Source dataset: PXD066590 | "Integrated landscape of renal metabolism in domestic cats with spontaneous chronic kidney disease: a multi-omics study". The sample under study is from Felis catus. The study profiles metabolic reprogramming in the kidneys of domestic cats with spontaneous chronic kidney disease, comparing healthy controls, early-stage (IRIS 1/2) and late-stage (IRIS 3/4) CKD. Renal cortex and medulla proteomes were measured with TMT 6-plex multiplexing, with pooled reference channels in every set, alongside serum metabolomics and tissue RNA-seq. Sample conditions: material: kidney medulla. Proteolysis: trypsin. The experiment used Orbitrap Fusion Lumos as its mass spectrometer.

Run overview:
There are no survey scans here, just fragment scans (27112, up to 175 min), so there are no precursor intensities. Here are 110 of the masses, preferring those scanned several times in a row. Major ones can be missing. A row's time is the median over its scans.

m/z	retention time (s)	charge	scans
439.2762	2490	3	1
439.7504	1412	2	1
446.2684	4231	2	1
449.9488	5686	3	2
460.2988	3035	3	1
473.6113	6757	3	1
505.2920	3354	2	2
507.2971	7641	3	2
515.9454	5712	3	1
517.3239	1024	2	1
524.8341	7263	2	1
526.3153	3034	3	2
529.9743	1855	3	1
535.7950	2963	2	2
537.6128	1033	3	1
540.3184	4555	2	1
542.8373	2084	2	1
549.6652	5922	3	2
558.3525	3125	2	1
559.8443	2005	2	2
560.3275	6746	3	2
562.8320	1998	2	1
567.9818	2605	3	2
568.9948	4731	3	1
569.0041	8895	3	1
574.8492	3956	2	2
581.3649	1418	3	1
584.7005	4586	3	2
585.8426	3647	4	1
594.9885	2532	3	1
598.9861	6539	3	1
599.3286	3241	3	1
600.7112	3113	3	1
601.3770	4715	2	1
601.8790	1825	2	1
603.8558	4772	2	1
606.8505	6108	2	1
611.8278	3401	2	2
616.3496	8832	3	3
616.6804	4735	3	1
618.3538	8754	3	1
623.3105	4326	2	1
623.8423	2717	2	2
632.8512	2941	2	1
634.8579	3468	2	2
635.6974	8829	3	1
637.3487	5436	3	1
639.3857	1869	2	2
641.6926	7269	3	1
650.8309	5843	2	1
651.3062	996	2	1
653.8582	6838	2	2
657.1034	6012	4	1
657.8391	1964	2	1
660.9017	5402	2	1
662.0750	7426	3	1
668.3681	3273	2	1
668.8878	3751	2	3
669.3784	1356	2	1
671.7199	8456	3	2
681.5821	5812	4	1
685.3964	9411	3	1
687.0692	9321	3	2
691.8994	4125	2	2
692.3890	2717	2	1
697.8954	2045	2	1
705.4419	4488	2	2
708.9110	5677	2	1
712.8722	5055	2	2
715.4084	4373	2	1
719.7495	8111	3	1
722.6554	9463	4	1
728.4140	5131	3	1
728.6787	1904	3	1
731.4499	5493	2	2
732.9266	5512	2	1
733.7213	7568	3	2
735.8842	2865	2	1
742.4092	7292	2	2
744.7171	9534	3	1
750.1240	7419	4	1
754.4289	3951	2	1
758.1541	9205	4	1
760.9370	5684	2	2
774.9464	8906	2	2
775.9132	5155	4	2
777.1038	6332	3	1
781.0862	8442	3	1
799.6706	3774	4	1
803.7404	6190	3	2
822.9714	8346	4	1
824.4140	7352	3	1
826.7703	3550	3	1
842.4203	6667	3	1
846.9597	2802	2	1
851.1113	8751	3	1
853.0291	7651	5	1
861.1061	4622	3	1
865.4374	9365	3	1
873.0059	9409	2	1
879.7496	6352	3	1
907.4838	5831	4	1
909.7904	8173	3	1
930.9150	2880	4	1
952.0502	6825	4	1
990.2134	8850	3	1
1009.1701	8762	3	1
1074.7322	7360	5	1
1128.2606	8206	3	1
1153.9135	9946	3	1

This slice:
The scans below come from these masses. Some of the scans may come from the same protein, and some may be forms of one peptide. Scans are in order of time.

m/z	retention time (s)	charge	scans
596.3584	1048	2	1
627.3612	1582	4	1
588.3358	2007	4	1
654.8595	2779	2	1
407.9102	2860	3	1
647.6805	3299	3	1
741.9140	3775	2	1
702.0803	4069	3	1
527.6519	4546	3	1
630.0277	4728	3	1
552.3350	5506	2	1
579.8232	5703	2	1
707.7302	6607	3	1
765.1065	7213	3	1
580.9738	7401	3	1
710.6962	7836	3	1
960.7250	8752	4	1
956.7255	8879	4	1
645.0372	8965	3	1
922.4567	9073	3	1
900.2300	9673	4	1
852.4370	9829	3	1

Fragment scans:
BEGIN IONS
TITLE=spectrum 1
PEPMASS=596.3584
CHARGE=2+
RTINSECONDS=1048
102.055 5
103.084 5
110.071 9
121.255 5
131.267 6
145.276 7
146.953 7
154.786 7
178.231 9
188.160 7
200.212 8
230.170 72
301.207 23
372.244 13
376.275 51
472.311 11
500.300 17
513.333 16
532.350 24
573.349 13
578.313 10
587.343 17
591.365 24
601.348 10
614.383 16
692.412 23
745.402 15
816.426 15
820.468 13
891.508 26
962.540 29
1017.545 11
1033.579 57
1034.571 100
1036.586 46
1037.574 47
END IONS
Top candidate: [+229.1629]-AAQTGSAK[+229.1629] [almost certain]
From: Small RNA binding exonuclease protection factor La (SSB, A0ABI7ZJN1)
Ions assigned:
mz,ion
230.17,cleaved tag
376.28,y(1)
891.51,y(7)
591.37,y(4)
301.21,b(1)
692.41,y(5)
500.30,b(3)
745.40,b(6)
372.24,b(2)
573.35,y(4)-18
820.47,y(6)
472.31,a(3)
601.35,b(4)

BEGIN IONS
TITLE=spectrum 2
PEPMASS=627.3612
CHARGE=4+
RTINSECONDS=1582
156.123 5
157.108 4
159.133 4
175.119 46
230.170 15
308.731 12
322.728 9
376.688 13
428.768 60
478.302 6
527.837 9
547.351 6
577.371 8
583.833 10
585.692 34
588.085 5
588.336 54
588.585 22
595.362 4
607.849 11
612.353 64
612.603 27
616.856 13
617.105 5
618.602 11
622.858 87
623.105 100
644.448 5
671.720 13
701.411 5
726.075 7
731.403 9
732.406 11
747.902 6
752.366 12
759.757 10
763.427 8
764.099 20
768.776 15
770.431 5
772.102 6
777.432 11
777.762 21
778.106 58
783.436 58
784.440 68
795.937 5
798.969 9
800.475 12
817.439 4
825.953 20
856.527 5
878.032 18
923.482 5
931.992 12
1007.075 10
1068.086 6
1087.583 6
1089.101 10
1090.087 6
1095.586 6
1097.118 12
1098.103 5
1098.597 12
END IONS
Top candidate: [+229.1629]-GK[+229.1629]PDVVVK[+229.1629]EDEEYRR [almost certain]
From: Acetyl-CoA acetyltransferase, mitochondrial (ACAT1, A0ABI7XE45)
Ions assigned:
mz,ion
623.11,p-17^4+
622.86,p-18^4+
428.77,b(4)^2+
778.11,b(14)^3+
175.12,y(1)
585.69,b(10)^3+
825.95,y(11)^2+
878.03,b(10)^2+
230.17,cleaved tag
671.72,b(12)^3+
376.69,y(5)^2+
752.37,y(5)
931.99,y(13)^2+
1007.08,b(12)^2+
322.73,b(2)^2+
527.84,b(6)^2+
577.37,b(7)^2+
726.08,b(13)^3+
478.30,b(5)^2+
547.35,b(9)^3+
856.53,b(4)
644.45,b(2)
923.48,y(13)-17^2+
157.11,y(1)-18
817.44,y(11)-17^2+

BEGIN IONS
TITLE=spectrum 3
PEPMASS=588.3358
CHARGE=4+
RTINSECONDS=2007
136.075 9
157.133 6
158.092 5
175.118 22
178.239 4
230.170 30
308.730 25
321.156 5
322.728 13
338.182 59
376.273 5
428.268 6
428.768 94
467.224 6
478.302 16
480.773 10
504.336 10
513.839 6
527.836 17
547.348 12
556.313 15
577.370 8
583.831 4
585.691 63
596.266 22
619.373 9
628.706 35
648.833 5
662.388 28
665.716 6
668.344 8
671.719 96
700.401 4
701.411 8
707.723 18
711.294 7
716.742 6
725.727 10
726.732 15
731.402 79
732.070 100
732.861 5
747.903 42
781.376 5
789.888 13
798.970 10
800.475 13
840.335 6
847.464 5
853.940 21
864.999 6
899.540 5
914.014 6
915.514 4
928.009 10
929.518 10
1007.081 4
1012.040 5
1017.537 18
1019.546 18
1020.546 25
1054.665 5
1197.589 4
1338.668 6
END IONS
Against scan 2, the neutral mass is about 156.10 Da lighter. The peaks in common include scan 2's b(5)^2+, b(6)^2+, b(7)^2+, b(9)^3+, b(10)^3+, b(12)^2+, b(12)^3+ and y(1). Moved by the same mass, divided by the ion's charge: scan 2's y(5) to 596.27 (y(4) here), y(11)^2+ to 747.90 (y(10)^2+ here), y(13)^2+ to 853.94 (y(12)^2+ here).
Top candidate: [+229.1629]-GK[+229.1629]PDVVVK[+229.1629]EDEEYR [almost certain]
From: Acetyl-CoA acetyltransferase, mitochondrial (ACAT1, A0ABI7XE45)
Ions assigned:
mz,ion
671.72,b(12)^3+
428.77,b(4)^2+
585.69,b(10)^3+
338.18,y(2)
747.90,y(10)^2+
628.71,b(11)^3+
230.17,cleaved tag
596.27,y(4)
175.12,y(1)
853.94,y(12)^2+
527.84,b(6)^2+
478.30,b(5)^2+
322.73,b(2)^2+
547.35,b(9)^3+
504.34,b(8)^3+
136.08,imm(Y)
577.37,b(7)^2+
711.29,y(5)
467.22,y(3)
840.34,y(6)
321.16,y(2)-17
648.83,y(8)^2+
158.09,y(1)-17
1054.67,b(6)
1007.08,b(12)^2+
1197.59,y(7)
583.83,p-18^4+

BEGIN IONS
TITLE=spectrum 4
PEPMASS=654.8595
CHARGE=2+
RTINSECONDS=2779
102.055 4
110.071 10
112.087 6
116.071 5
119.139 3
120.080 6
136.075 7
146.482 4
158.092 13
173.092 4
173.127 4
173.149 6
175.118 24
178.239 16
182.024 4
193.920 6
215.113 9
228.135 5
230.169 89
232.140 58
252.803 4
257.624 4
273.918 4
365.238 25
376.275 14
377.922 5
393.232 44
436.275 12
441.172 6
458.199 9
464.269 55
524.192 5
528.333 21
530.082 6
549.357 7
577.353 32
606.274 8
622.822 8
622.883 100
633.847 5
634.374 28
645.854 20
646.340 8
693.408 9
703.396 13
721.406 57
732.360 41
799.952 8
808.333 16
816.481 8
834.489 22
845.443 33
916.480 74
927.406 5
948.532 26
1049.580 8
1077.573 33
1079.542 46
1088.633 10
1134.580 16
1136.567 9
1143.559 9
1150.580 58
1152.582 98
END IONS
Top candidate: [+229.1629]-YAIGSLNEGR [almost certain]
From: Short/branched chain specific acyl-CoA dehydrogenase, mitochondrial (ACADSB, A0ABI7X857)
Ions assigned:
mz,ion
230.17,cleaved tag
916.48,y(9)
232.14,y(2)
721.41,b(5)
464.27,b(2)
393.23,b(1)
732.36,y(7)
845.44,y(8)
1077.57,b(8)
577.35,b(3)
634.37,b(4)
948.53,b(7)
365.24,a(1)
175.12,y(1)
834.49,b(6)
645.85,p-18^2+
703.40,b(5)-18
158.09,y(1)-17
436.28,a(2)
458.20,y(4)-17
215.11,y(2)-17
693.41,a(5)
1049.58,a(8)
816.48,b(6)-18
646.34,p-17^2+
549.36,a(3)
136.08,imm(Y)
112.09,imm(R-17)
228.14,internal-LN
102.06,imm(E)

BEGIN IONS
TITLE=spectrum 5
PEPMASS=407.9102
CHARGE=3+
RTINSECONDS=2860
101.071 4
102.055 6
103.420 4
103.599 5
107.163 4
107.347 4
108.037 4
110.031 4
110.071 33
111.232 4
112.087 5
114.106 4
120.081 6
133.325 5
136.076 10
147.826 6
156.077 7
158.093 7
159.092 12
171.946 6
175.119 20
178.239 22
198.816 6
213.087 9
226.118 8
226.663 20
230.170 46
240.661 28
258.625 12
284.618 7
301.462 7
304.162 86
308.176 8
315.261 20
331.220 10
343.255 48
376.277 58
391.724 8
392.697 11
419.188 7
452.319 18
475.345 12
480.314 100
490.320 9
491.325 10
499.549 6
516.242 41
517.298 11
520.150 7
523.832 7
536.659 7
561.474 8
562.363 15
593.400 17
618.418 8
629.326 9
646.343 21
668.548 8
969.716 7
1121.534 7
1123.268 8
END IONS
Top candidate: [+229.1629]-LHLLPDER [almost certain]
From: C2 domain-containing protein (LOC101090552, A0ABI7WNX7)
Ions assigned:
mz,ion
480.31,b(2)
304.16,y(2)
343.26,b(1)
230.17,cleaved tag
516.24,y(4)
110.07,imm(H)
240.66,b(2)^2+
315.26,a(1)
175.12,y(1)
452.32,a(2)
593.40,b(3)
258.63,y(4)^2+
213.09,internal-PD
629.33,y(5)
158.09,y(1)-17
419.19,y(3)
102.06,imm(E)
112.09,imm(R-17)

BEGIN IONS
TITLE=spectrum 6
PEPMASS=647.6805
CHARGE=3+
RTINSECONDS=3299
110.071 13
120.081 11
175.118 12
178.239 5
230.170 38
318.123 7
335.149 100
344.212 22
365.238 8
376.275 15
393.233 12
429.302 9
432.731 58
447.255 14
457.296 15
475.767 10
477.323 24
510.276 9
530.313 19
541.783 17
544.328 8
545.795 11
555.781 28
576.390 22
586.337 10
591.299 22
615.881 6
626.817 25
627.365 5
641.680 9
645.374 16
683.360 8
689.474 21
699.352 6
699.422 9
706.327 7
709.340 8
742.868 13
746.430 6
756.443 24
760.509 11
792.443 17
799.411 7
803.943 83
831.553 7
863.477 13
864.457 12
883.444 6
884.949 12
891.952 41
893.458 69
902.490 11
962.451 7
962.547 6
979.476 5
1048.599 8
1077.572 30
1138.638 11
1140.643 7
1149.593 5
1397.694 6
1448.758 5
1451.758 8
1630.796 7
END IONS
Top candidate: [+229.1629]-NLSTFAVDGK[+229.1629]DC[+57.0215]R [almost certain]
From: ES1 protein homolog, mitochondrial (A0ABI7YVD9)
Ions assigned:
mz,ion
335.15,y(2)
803.94,b(11)^2+
432.73,y(5)^2+
230.17,cleaved tag
1077.57,b(8)
344.21,b(1)
530.31,internal-DGK[+229.1629]
792.44,b(5)
645.37,b(4)
457.30,b(2)
863.48,b(6)
742.87,y(11)^2+
864.46,y(5)
175.12,y(1)
120.08,imm(F)
429.30,a(2)
641.68,p-18^3+
544.33,b(3)
318.12,y(2)-17
962.45,y(6)-17
799.41,y(12)^2+
699.35,y(10)^2+
746.43,b(10)^2+
1397.69,y(10)
962.55,b(7)
1149.59,y(8)
627.37,b(4)-18
979.48,y(6)
Likely co-fragmented peptide: [+229.1629]-VQELGHGC[+57.0215]AALVTK[+229.1629] (3+, m/z 647.70): y(1) 376.28, y(2) 477.32, y(3) 576.39, b(3) 586.34, y(4) 689.47, b(4) 699.42, b(5) 756.44, y(5) 760.51, y(6) 831.55, y(8) 1048.60

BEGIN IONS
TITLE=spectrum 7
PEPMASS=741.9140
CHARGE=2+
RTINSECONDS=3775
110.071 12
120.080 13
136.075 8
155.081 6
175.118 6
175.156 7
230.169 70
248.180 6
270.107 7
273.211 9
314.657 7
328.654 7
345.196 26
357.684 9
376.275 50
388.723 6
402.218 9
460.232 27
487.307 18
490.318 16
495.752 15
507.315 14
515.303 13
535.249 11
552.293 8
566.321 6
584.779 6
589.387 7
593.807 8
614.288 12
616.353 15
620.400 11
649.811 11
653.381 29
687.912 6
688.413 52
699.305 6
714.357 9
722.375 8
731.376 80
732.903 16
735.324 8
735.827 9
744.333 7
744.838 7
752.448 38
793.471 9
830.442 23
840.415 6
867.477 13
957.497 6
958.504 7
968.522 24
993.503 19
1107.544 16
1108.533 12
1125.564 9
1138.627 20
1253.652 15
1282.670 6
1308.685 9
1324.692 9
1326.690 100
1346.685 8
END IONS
Top candidate: [+229.1629]-DGLTDVYNK[+229.1629] [almost certain]
From: Acetyl-CoA acetyltransferase, mitochondrial (ACAT1, A0ABI7XE45)
Ions assigned:
mz,ion
731.38,b(5)
230.17,cleaved tag
376.28,y(1)
752.45,y(4)
653.38,y(3)
345.20,b(1)
968.52,y(6)
830.44,b(6)
1138.63,y(8)
993.50,b(7)
487.31,a(3)
1107.54,b(8)
490.32,y(2)
732.90,p-18^2+
616.35,b(4)
515.30,b(3)
867.48,y(5)
402.22,b(2)
136.08,imm(Y)

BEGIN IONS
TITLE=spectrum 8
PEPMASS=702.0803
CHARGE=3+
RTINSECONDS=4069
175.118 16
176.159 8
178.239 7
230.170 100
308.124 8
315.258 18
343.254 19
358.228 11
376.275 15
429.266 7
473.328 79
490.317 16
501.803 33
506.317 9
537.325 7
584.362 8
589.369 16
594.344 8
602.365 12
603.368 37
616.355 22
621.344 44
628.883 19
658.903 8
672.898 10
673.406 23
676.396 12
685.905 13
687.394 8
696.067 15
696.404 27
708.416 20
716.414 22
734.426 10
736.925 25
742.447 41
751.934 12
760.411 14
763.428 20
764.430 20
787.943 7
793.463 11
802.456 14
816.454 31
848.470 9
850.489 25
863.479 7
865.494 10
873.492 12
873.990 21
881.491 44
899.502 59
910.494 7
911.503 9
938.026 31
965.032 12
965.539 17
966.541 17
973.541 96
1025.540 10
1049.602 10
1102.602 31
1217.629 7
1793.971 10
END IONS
Top candidate: [+229.1629]-IYDLNK[+229.1629]PEAEPK[+229.1629] [almost certain]
From: Serine-threonine kinase receptor-associated protein (STRAP, A0ABI7Z2K7)
Ions assigned:
mz,ion
230.17,cleaved tag
473.33,y(2)
899.50,y(6)
881.49,y(11)^2+
621.34,b(3)
742.45,y(9)^2+
603.37,b(6)^2+
816.45,b(10)^2+
696.40,p-17^3+
673.41,y(4)
716.41,b(8)^2+
628.88,y(7)^2+
343.25,b(1)
315.26,a(1)
376.28,y(1)
802.46,y(5)
685.91,y(8)^2+
602.37,y(3)
751.93,b(9)^2+
734.43,b(4)
848.47,b(5)
506.32,b(2)
584.36,y(3)-18

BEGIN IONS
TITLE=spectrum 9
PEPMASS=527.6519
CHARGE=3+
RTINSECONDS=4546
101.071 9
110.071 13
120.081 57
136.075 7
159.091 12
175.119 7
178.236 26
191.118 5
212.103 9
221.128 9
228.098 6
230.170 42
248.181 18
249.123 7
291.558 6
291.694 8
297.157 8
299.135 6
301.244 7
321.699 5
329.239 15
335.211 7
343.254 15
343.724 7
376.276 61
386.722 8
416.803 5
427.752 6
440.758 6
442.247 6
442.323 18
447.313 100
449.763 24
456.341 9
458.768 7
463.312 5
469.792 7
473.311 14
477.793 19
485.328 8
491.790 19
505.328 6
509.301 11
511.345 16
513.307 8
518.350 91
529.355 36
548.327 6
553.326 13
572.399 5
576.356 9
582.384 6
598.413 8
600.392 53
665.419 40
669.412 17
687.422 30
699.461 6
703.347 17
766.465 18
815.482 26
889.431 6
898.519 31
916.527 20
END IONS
Top candidate: [+229.1629]-VISASQTFAAK[+229.1629] [almost certain]
From: Phospholipid/glycerol acyltransferase domain-containing protein (AGPAT5, A0ABI7VVJ4)
Ions assigned:
mz,ion
447.31,y(2)
518.35,y(3)
376.28,y(1)
120.08,imm(F)
600.39,b(4)
230.17,cleaved tag
665.42,y(4)
529.36,b(3)
898.52,b(7)-18
687.42,b(5)
815.48,b(6)
916.53,b(7)
442.32,b(2)
766.47,y(5)
669.41,b(5)-18
511.35,b(3)-18
329.24,b(1)
221.13,internal-TF-28
101.07,imm(Q)
249.12,internal-TF
301.24,a(1)
582.38,b(4)-18
572.40,a(4)

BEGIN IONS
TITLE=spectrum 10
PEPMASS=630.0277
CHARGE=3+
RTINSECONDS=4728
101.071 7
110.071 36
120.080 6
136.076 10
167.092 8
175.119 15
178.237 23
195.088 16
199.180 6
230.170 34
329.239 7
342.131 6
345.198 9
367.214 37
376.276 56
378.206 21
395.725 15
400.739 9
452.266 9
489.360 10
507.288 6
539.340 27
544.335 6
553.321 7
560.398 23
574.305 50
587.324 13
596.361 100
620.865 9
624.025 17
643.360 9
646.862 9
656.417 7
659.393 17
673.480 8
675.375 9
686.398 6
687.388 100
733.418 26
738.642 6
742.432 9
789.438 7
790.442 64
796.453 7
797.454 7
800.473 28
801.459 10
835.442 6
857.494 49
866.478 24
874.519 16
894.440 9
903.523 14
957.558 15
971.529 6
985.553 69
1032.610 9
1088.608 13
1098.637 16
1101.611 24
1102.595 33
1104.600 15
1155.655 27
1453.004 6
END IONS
Top candidate: [+229.1629]-ETNILGQIGHGYK[+229.1629] [almost certain]
From: Short/branched chain specific acyl-CoA dehydrogenase, mitochondrial (ACADSB, A0ABI7X857)
Ions assigned:
mz,ion
596.36,y(3)
687.39,b(4)
985.55,b(7)
790.44,y(5)
376.28,y(1)
574.31,b(3)
857.49,b(6)
367.21,y(4)^2+
110.07,imm(H)
230.17,cleaved tag
800.47,b(5)
1155.66,b(9)
539.34,y(2)
733.42,y(4)
659.39,a(4)
624.03,p-18^3+
1098.64,b(8)
195.09,internal-GH
957.56,a(7)
395.73,y(5)^2+
903.52,y(6)
1088.61,y(8)
136.08,imm(Y)
452.27,y(6)^2+
646.86,b(10)^2+
675.38,b(11)^2+
167.09,internal-GH-28
101.07,imm(Q)

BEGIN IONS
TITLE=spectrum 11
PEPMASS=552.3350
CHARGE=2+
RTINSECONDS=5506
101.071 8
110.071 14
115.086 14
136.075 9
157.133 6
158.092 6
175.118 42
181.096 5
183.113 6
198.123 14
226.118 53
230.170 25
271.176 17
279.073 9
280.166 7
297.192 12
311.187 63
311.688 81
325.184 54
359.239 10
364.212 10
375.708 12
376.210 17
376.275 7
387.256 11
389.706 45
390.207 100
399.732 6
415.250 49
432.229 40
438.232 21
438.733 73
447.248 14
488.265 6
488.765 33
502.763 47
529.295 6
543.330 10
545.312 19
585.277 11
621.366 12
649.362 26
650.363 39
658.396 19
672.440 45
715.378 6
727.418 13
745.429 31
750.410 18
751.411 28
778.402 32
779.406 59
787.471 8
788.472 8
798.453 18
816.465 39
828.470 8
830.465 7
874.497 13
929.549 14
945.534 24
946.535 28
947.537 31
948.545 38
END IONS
Top candidate: [+229.1629]-SDLLSAIR [almost certain]
From: Wiskott-Aldrich syndrome protein family member (WASF2, A0ABI8ANI2)
Ions assigned:
mz,ion
672.44,y(6)
175.12,y(1)
432.23,b(2)
816.47,b(6)
745.43,b(5)
230.17,cleaved tag
545.31,b(3)
658.40,b(4)
798.45,b(6)-18
271.18,y(2)-17
929.55,b(7)
727.42,b(5)-18
359.24,y(3)
543.33,p-18^2+
788.47,a(6)
787.47,y(7)
158.09,y(1)-17

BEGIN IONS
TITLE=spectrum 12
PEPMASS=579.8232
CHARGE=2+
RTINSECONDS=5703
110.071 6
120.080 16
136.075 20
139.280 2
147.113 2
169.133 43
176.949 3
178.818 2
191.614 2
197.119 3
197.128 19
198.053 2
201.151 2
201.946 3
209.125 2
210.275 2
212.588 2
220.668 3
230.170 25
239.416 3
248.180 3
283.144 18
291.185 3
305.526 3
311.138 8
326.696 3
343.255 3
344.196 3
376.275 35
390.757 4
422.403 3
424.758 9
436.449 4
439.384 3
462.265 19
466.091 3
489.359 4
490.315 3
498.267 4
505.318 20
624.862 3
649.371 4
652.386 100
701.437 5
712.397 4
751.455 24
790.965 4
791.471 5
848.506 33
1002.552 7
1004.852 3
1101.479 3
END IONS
Top candidate: not identified

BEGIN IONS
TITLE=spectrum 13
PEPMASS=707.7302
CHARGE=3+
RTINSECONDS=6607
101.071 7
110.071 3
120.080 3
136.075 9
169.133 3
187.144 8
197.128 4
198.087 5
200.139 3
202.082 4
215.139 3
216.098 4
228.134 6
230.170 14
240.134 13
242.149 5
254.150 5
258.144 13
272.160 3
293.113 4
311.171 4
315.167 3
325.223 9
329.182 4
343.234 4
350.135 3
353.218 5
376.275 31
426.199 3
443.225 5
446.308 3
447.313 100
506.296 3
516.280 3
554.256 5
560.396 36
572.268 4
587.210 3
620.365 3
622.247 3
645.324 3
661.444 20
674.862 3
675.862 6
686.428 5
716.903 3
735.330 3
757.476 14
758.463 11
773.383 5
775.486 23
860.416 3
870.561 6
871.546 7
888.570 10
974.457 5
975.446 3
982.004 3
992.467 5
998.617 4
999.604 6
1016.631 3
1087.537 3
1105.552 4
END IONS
Top candidate: VGTIYEGASNIQLNTIAK[+229.1629] [almost certain]
From: Short/branched chain specific acyl-CoA dehydrogenase, mitochondrial (ACADSB, A0ABI7X857)
Ions assigned:
mz,ion
447.31,y(2)
560.40,y(3)
376.28,y(1)
775.49,y(5)
661.44,y(4)
757.48,y(5)-18
230.17,cleaved tag
240.13,b(3)-18
258.14,b(3)
758.46,y(5)-17
888.57,y(6)
136.08,imm(Y)
187.14,internal-TI-28
101.07,imm(Q)
871.55,y(6)-17
870.56,y(6)-18
999.60,y(7)-17
228.13,internal-NI
443.23,internal-SNIQ
242.15,internal-IQ
974.46,b(10)-18
992.47,b(10)
198.09,internal-NT-18
254.15,internal-GTI-18
353.22,b(4)-18
773.38,b(8)-18
216.10,internal-NT
293.11,internal-YE
311.17,internal-LNT-18
998.62,y(7)-18
202.08,internal-SN
197.13,internal-TI-18
329.18,internal-LNT
1105.55,b(11)
860.42,b(9)-18
215.14,internal-TI
1016.63,y(7)
645.32,b(6)-18
975.45,b(10)-17
350.14,internal-YEG
200.14,internal-NI-28
272.16,internal-GTI
315.17,internal-SNI
1087.54,b(11)-18
516.28,b(5)-18

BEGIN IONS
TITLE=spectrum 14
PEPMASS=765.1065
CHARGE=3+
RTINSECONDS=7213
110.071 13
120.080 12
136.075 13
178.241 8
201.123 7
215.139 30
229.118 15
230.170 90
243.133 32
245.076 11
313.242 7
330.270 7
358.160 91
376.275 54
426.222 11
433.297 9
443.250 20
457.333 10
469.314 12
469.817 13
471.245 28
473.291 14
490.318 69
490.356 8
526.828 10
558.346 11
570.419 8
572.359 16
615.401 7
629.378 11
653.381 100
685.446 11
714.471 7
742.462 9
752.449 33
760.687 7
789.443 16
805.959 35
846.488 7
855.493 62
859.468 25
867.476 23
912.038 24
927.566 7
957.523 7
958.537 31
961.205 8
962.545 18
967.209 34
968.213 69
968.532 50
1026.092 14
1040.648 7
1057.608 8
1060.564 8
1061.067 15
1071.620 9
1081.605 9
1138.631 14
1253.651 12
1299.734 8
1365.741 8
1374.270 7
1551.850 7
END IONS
Compared with scan 7, the neutral mass is about 810.48 Da heavier. The peaks in common include that scan's y(1), y(2), y(3), y(4), y(5), y(6) and y(8).
Top candidate: LEDLIVK[+229.1629]DGLTDVYNK[+229.1629] [almost certain]
From: Acetyl-CoA acetyltransferase, mitochondrial (ACAT1, A0ABI7XE45)
Ions assigned:
mz,ion
653.38,y(3)
358.16,b(3)
230.17,cleaved tag
490.32,y(2)
855.49,y(11)^2+
376.28,y(1)
968.53,y(6)
805.96,y(10)^2+
752.45,y(4)
243.13,b(2)
215.14,a(2)
471.25,b(4)
912.04,y(12)^2+
867.48,y(5)
443.25,a(4)
572.36,internal-VK[+229.1629]D
229.12,internal-DL
1138.63,y(8)
1026.09,y(14)^2+
473.29,y(2)-17
136.08,imm(Y)
1253.65,y(9)
245.08,internal-ED
629.38,internal-VK[+229.1629]DG
685.45,internal-IVK[+229.1629]D
457.33,internal-VK[+229.1629]
1081.61,y(7)
570.42,internal-IVK[+229.1629]
201.12,internal-DL-28
1040.65,b(7)
846.49,y(11)-18^2+

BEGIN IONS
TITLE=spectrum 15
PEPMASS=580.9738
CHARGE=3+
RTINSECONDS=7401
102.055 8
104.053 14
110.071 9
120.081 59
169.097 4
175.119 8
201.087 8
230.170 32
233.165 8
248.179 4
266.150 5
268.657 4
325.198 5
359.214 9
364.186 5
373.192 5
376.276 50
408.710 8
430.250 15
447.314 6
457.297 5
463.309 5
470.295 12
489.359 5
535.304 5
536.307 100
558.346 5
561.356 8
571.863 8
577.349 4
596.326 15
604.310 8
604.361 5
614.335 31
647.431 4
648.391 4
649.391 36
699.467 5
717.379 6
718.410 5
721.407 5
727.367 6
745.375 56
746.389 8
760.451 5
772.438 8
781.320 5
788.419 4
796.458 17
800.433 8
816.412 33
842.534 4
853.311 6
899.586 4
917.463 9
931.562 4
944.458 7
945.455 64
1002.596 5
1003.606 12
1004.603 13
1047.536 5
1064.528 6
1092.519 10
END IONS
Top candidate: [+229.1629]-EAPSMAEFLC[+57.0215]K[+229.1629] [almost certain]
From: Phospholipid/glycerol acyltransferase domain-containing protein (AGPAT5, A0ABI7VVJ4)
Ions assigned:
mz,ion
536.31,y(2)
945.46,b(7)
120.08,imm(F)
745.38,b(5)
376.28,y(1)
649.39,y(3)
816.41,b(6)
230.17,cleaved tag
614.34,b(4)
796.46,y(4)
596.33,b(4)-18
430.25,b(2)
104.05,imm(M)
1092.52,b(8)
917.46,a(7)
359.21,b(1)
102.06,imm(E)
201.09,internal-AE
1064.53,a(8)
717.38,a(5)
727.37,b(5)-18
325.20,y(3)^2+
268.66,y(2)^2+
788.42,a(6)
169.10,internal-AP

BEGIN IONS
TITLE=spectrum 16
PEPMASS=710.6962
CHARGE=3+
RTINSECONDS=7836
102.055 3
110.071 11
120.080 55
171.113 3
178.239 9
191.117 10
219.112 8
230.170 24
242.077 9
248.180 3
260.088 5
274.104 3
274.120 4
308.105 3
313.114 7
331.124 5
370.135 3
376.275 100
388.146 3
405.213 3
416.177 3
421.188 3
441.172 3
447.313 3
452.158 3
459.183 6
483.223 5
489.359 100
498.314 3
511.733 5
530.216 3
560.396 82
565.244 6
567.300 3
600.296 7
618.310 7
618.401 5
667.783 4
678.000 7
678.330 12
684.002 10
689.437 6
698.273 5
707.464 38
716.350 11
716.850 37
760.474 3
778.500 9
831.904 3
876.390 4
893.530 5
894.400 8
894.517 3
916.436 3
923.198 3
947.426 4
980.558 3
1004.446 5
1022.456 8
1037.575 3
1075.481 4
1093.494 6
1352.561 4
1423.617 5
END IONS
Top candidate: IGSFC[+57.0215]LSEAGAGSDAFALK[+229.1629] [almost certain]
From: Short/branched chain specific acyl-CoA dehydrogenase, mitochondrial (ACADSB, A0ABI7X857)
Ions assigned:
mz,ion
376.28,y(1)
489.36,y(2)
560.40,y(3)
120.08,imm(F)
707.46,y(4)
230.17,cleaved tag
678.33,b(6)
191.12,internal-AF-28
778.50,y(5)
242.08,internal-GSD-18
1022.46,b(10)
894.40,b(8)
219.11,internal-AF
565.24,b(5)
1093.49,b(11)
260.09,internal-GSD
331.12,internal-AGSD
893.53,y(6)
1004.45,b(10)-18
1423.62,b(15)
1352.56,b(14)
947.43,b(9)-18
876.39,b(8)-18
1075.48,b(11)-18
274.12,internal-C[+57.0215]L
1037.58,y(8)
102.06,imm(E)
452.16,internal-GSFC[+57.0215]
308.11,internal-FC[+57.0215]
421.19,internal-FC[+57.0215]L
405.21,b(4)
980.56,y(7)
274.10,internal-SDA
171.11,b(2)

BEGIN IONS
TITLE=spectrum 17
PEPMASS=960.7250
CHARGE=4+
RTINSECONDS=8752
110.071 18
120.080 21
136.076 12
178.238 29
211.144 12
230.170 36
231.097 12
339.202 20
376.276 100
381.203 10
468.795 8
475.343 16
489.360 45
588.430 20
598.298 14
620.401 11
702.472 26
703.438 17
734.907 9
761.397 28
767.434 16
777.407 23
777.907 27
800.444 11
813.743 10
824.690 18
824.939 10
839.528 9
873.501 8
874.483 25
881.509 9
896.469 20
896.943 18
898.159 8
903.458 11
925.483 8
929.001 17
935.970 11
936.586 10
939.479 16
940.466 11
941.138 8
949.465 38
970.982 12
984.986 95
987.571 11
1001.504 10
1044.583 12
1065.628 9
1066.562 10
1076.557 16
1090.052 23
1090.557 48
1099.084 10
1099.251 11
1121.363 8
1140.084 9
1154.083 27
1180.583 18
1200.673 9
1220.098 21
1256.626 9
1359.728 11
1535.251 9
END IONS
Top candidate: [+229.1629]-SSQSAALLGVTDHGPSC[+57.0215]APLQMFTEEEM[+15.9949]MIK[+229.1629] [highly likely]; alternatively [+229.1629]-SSQSAALLGVTDHGPSC[+57.0215]APLQMFTEEEMM[+15.9949]IK[+229.1629] [less likely]
Positional isomers that this scan does not fully resolve.
From: Short/branched chain specific acyl-CoA dehydrogenase, mitochondrial (ACADSB, A0ABI7X857)
Ions assigned for the first candidate:
mz,ion
376.28,y(1)
984.99,b(18)^2+
1090.56,y(7)-64
489.36,y(2)
949.47,b(17)^2+
230.17,cleaved tag
761.40,b(6)
1154.08,b(21)^2+
777.91,b(14)^2+ 13C
874.48,b(7)
1090.05,b(20)^2+
777.41,b(14)^2+
120.08,imm(F)
896.47,y(5)
339.20,internal-PLQ
110.07,imm(H)
703.44,y(4)-64
767.43,y(4)
1044.58,b(9)
211.14,internal-PL
231.10,internal-TE
940.47,b(17)-18^2+
620.40,y(3)
987.57,b(8)
1359.73,b(12)

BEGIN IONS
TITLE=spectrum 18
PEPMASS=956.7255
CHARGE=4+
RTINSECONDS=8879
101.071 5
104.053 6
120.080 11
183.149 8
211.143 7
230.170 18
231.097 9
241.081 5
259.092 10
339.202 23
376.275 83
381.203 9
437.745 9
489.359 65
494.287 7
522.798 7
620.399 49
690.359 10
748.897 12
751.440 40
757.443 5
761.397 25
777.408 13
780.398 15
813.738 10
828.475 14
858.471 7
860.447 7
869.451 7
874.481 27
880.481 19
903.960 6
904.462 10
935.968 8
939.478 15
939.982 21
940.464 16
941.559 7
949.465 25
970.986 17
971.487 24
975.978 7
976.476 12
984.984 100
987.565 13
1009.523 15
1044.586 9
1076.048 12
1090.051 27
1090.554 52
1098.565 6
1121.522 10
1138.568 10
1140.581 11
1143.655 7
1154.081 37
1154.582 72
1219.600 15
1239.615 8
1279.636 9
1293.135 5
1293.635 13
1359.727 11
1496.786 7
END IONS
Against scan 17, this peptide measures about 16.00 Da lighter. The peaks in common include that scan's b(14)^2+, b(17)^2+, b(18)^2+, b(20)^2+, b(21)^2+, y(1), y(2) and y(3). Shifted by that mass: that scan's y(4) to 751.44, y(5) to 880.48.
Top candidate: [+229.1629]-SSQSAALLGVTDHGPSC[+57.0215]APLQMFTEEEMMIK[+229.1629] [almost certain]
From: Short/branched chain specific acyl-CoA dehydrogenase, mitochondrial (ACADSB, A0ABI7X857)
Ions assigned:
mz,ion
984.98,b(18)^2+
376.28,y(1)
1154.58,b(21)^2+ 13C
489.36,y(2)
1090.55,b(20)^2+ 13C
620.40,y(3)
751.44,y(4)
1154.08,b(21)^2+
874.48,b(7)
1090.05,b(20)^2+
761.40,b(6)
949.47,b(17)^2+
339.20,internal-PLQ
880.48,y(5)
230.17,cleaved tag
940.46,b(17)-18^2+
1219.60,b(22)^2+
1009.52,y(6)
1293.64,b(23)^2+ 13C
777.41,b(14)^2+
987.57,b(8)
748.90,b(13)^2+
976.48,b(18)-17^2+
120.08,imm(F)
1359.73,b(12)
1138.57,y(7)
259.09,internal-EE
690.36,b(5)
231.10,internal-TE
1044.59,b(9)
1239.62,y(8)
183.15,internal-PL-28
860.45,b(16)-18^2+
1143.66,b(10)
975.98,b(18)-18^2+
869.45,b(16)^2+
211.14,internal-PL
1496.79,b(13)
104.05,imm(M)
241.08,internal-EE-18
1293.14,b(23)^2+
101.07,imm(Q)

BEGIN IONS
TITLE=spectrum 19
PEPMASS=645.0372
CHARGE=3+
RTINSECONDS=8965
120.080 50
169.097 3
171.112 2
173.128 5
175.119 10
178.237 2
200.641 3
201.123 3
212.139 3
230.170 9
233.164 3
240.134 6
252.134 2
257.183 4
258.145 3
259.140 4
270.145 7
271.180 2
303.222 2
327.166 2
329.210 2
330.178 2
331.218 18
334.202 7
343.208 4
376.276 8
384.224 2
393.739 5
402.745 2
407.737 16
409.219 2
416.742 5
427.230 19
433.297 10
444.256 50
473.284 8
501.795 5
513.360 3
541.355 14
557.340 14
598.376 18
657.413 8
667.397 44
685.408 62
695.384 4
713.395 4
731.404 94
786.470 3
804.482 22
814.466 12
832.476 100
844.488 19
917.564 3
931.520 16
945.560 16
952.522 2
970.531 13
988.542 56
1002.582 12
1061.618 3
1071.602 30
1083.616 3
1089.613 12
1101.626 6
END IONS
Top candidate: [+229.1629]-TPIGSFLGSLSSLPATR [almost certain]
From: Acetyl-CoA acetyltransferase, mitochondrial (ACAT1, A0ABI7XE45)
Ions assigned:
mz,ion
832.48,b(6)
731.40,y(7)
685.41,b(5)
988.54,y(10)
444.26,y(4)
120.08,imm(F)
667.40,b(5)-18
1071.60,b(9)-18
804.48,a(6)
427.23,y(4)-17
844.49,y(8)
331.22,b(1)
598.38,b(4)
945.56,b(7)
931.52,y(9)
541.36,b(3)
557.34,y(5)
970.53,y(10)-18
1089.61,b(9)
814.47,b(6)-18
1002.58,b(8)
175.12,y(1)
230.17,cleaved tag
657.41,a(5)
270.15,internal-PAT
240.13,internal-IGS-18
1101.63,y(11)
173.13,internal-SL-28
713.40,y(7)-18
259.14,y(2)-17
201.12,internal-SL
1061.62,a(9)
169.10,internal-PA
513.36,a(3)
917.56,a(7)
258.15,internal-IGS
1083.62,y(11)-18
303.22,a(1)
171.11,internal-IG
252.13,internal-PAT-18
330.18,y(3)-17

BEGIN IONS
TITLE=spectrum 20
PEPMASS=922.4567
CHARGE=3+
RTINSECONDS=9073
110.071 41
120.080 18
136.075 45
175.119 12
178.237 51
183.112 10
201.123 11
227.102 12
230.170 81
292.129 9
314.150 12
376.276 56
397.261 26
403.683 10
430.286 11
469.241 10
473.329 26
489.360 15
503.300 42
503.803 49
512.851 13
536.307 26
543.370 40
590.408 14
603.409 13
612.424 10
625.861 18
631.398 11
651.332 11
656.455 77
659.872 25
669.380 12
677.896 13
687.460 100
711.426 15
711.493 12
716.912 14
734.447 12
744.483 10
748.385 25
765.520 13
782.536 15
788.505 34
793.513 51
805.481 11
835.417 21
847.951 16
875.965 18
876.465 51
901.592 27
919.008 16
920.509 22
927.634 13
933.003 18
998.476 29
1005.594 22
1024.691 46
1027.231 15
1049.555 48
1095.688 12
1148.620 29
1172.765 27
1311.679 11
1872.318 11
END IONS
Top candidate: [+229.1629]-LFLMADEVYQDNVYSPDC[+57.0215]K[+229.1629] [almost certain]
From: alanine transaminase (GPT2, A0ABI7W8L2)
Ions assigned:
mz,ion
230.17,cleaved tag
376.28,y(1)
1049.56,b(7)
136.08,imm(Y)
1148.62,b(8)
998.48,y(6)
536.31,y(2)
748.39,y(4)
920.51,b(6)
835.42,y(5)
120.08,imm(F)
603.41,b(3)
734.45,b(4)
805.48,b(5)
651.33,y(3)
1311.68,b(9)

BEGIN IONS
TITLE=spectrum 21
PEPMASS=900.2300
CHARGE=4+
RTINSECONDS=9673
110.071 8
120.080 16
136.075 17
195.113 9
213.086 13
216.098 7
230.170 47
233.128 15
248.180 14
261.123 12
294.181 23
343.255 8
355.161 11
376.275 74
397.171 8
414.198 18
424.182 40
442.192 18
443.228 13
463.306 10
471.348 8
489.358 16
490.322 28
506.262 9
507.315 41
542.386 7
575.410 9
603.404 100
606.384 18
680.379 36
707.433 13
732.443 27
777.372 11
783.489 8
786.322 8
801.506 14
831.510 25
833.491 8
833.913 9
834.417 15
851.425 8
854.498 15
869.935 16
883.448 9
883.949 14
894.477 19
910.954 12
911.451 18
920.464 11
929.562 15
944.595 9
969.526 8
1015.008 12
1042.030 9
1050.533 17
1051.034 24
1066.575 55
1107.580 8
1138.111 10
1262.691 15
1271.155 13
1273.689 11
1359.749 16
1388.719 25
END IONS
Top candidate: [+229.1629]-LFLPTQSQEDPYLSIYNPPVPDFTVMK[+229.1629] [almost certain]
From: Mannose-6-phosphate isomerase (MPI, A0ABI8A0S1)
Ions assigned:
mz,ion
603.40,b(3)
376.28,y(1)
1066.58,y(7)
230.17,cleaved tag
507.32,y(2)
680.38,y(10)^2+
490.32,b(2)
1388.72,b(10)
294.18,internal-PPV
414.20,internal-PTQS
606.38,y(3)
136.08,imm(Y)
1359.75,y(10)
120.08,imm(F)
233.13,internal-PY-28
929.56,b(6)
1262.69,y(9)
854.50,y(5)
801.51,b(5)
213.09,internal-DP
707.43,y(4)
261.12,internal-PY
1273.69,b(9)
506.26,internal-PPVPD
575.41,a(3)
195.11,internal-PP
969.53,y(6)
343.26,b(1)
783.49,b(5)-18
216.10,internal-QS

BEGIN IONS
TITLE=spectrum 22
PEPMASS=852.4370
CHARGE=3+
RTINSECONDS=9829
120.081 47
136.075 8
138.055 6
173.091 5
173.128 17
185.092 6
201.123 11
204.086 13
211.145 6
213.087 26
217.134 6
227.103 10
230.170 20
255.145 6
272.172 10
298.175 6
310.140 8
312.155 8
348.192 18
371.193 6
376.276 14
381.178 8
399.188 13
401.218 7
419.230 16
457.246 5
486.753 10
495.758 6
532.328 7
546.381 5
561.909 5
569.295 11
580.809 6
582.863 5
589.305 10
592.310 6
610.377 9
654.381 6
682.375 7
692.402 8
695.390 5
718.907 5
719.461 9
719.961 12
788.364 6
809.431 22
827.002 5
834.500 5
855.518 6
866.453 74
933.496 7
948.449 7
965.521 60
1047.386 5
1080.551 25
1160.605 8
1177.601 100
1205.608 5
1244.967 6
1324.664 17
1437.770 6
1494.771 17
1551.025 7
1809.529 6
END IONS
Top candidate: SLFAMPETAIGLFPDVGGGYFLPR [almost certain]
From: 3-hydroxyisobutyryl-CoA hydrolase (HIBCH, A0ABI7ZCK7)
Ions assigned:
mz,ion
1177.60,y(11)
866.45,y(8)
965.52,y(9)
120.08,imm(F)
213.09,internal-PD
1080.55,y(10)
809.43,y(7)
348.19,b(3)
173.13,a(2)
1324.66,y(12)
1494.77,y(14)
419.23,b(4)
399.19,internal-PETA
201.12,b(2)
569.30,internal-PETAIG
272.17,y(2)
227.10,internal-PE
589.31,y(11)^2+
312.16,internal-PDV
136.08,imm(Y)
532.33,y(4)
401.22,b(4)-18
948.45,b(9)
255.15,y(2)-17
211.15,internal-LP
185.09,internal-PD-28
695.39,y(5)
173.09,internal-TA

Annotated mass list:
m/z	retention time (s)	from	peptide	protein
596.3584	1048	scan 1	[+229.1629]-AAQTGSAK[+229.1629]	SSB
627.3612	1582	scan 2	[+229.1629]-GK[+229.1629]PDVVVK[+229.1629]EDEEYRR	ACAT1
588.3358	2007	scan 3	[+229.1629]-GK[+229.1629]PDVVVK[+229.1629]EDEEYR	ACAT1
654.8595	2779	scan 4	[+229.1629]-YAIGSLNEGR	ACADSB
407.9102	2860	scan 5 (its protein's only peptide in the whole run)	[+229.1629]-LHLLPDER	C2 domain-containing protein (A0ABI7WNX7) (rests on one peptide)
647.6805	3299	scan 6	[+229.1629]-NLSTFAVDGK[+229.1629]DC[+57.0215]R	ES1 protein homolog, mitochondrial (A0ABI7YVD9)
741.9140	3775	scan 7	[+229.1629]-DGLTDVYNK[+229.1629]	ACAT1
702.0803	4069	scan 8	[+229.1629]-IYDLNK[+229.1629]PEAEPK[+229.1629]	STRAP
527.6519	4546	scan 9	[+229.1629]-VISASQTFAAK[+229.1629]	AGPAT5
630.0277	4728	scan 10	[+229.1629]-ETNILGQIGHGYK[+229.1629]	ACADSB
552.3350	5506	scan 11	[+229.1629]-SDLLSAIR	WASF2
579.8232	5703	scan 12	unassigned	-
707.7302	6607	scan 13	VGTIYEGASNIQLNTIAK[+229.1629]	ACADSB
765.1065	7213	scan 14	LEDLIVK[+229.1629]DGLTDVYNK[+229.1629]	ACAT1
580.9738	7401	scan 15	[+229.1629]-EAPSMAEFLC[+57.0215]K[+229.1629]	AGPAT5
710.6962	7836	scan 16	IGSFC[+57.0215]LSEAGAGSDAFALK[+229.1629]	ACADSB
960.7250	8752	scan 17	[+229.1629]-SSQSAALLGVTDHGPSC[+57.0215]APLQMFTEEEM[+15.9949]MIK[+229.1629] (site uncertain)	ACADSB
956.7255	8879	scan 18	[+229.1629]-SSQSAALLGVTDHGPSC[+57.0215]APLQMFTEEEMMIK[+229.1629]	ACADSB
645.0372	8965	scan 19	[+229.1629]-TPIGSFLGSLSSLPATR	ACAT1
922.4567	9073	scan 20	[+229.1629]-LFLMADEVYQDNVYSPDC[+57.0215]K[+229.1629]	GPT2
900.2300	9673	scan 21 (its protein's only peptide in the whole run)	[+229.1629]-LFLPTQSQEDPYLSIYNPPVPDFTVMK[+229.1629]	MPI (rests on one peptide)
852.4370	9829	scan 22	SLFAMPETAIGLFPDVGGGYFLPR	HIBCH

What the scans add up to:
- Scans 2, 3, 7, 14 and 19: 5 peptides of Acetyl-CoA acetyltransferase, mitochondrial (ACAT1, A0ABI7XE45). These scans cover residues 50-66, 175-190 and 244-258 of its 427 residues.
- Scans 4, 10, 13, 16, 17 and 18: 5 peptides of Short/branched chain specific acyl-CoA dehydrogenase, mitochondrial (ACADSB, A0ABI7X857). These scans cover residues 71-101, 207-225, 308-330 and 445-462 of its 468 residues.
- Scans 9 and 15: 2 peptides of Phospholipid/glycerol acyltransferase domain-containing protein (AGPAT5, A0ABI7VVJ4). These scans cover residues 184-194 and 244-254 of its 426 residues.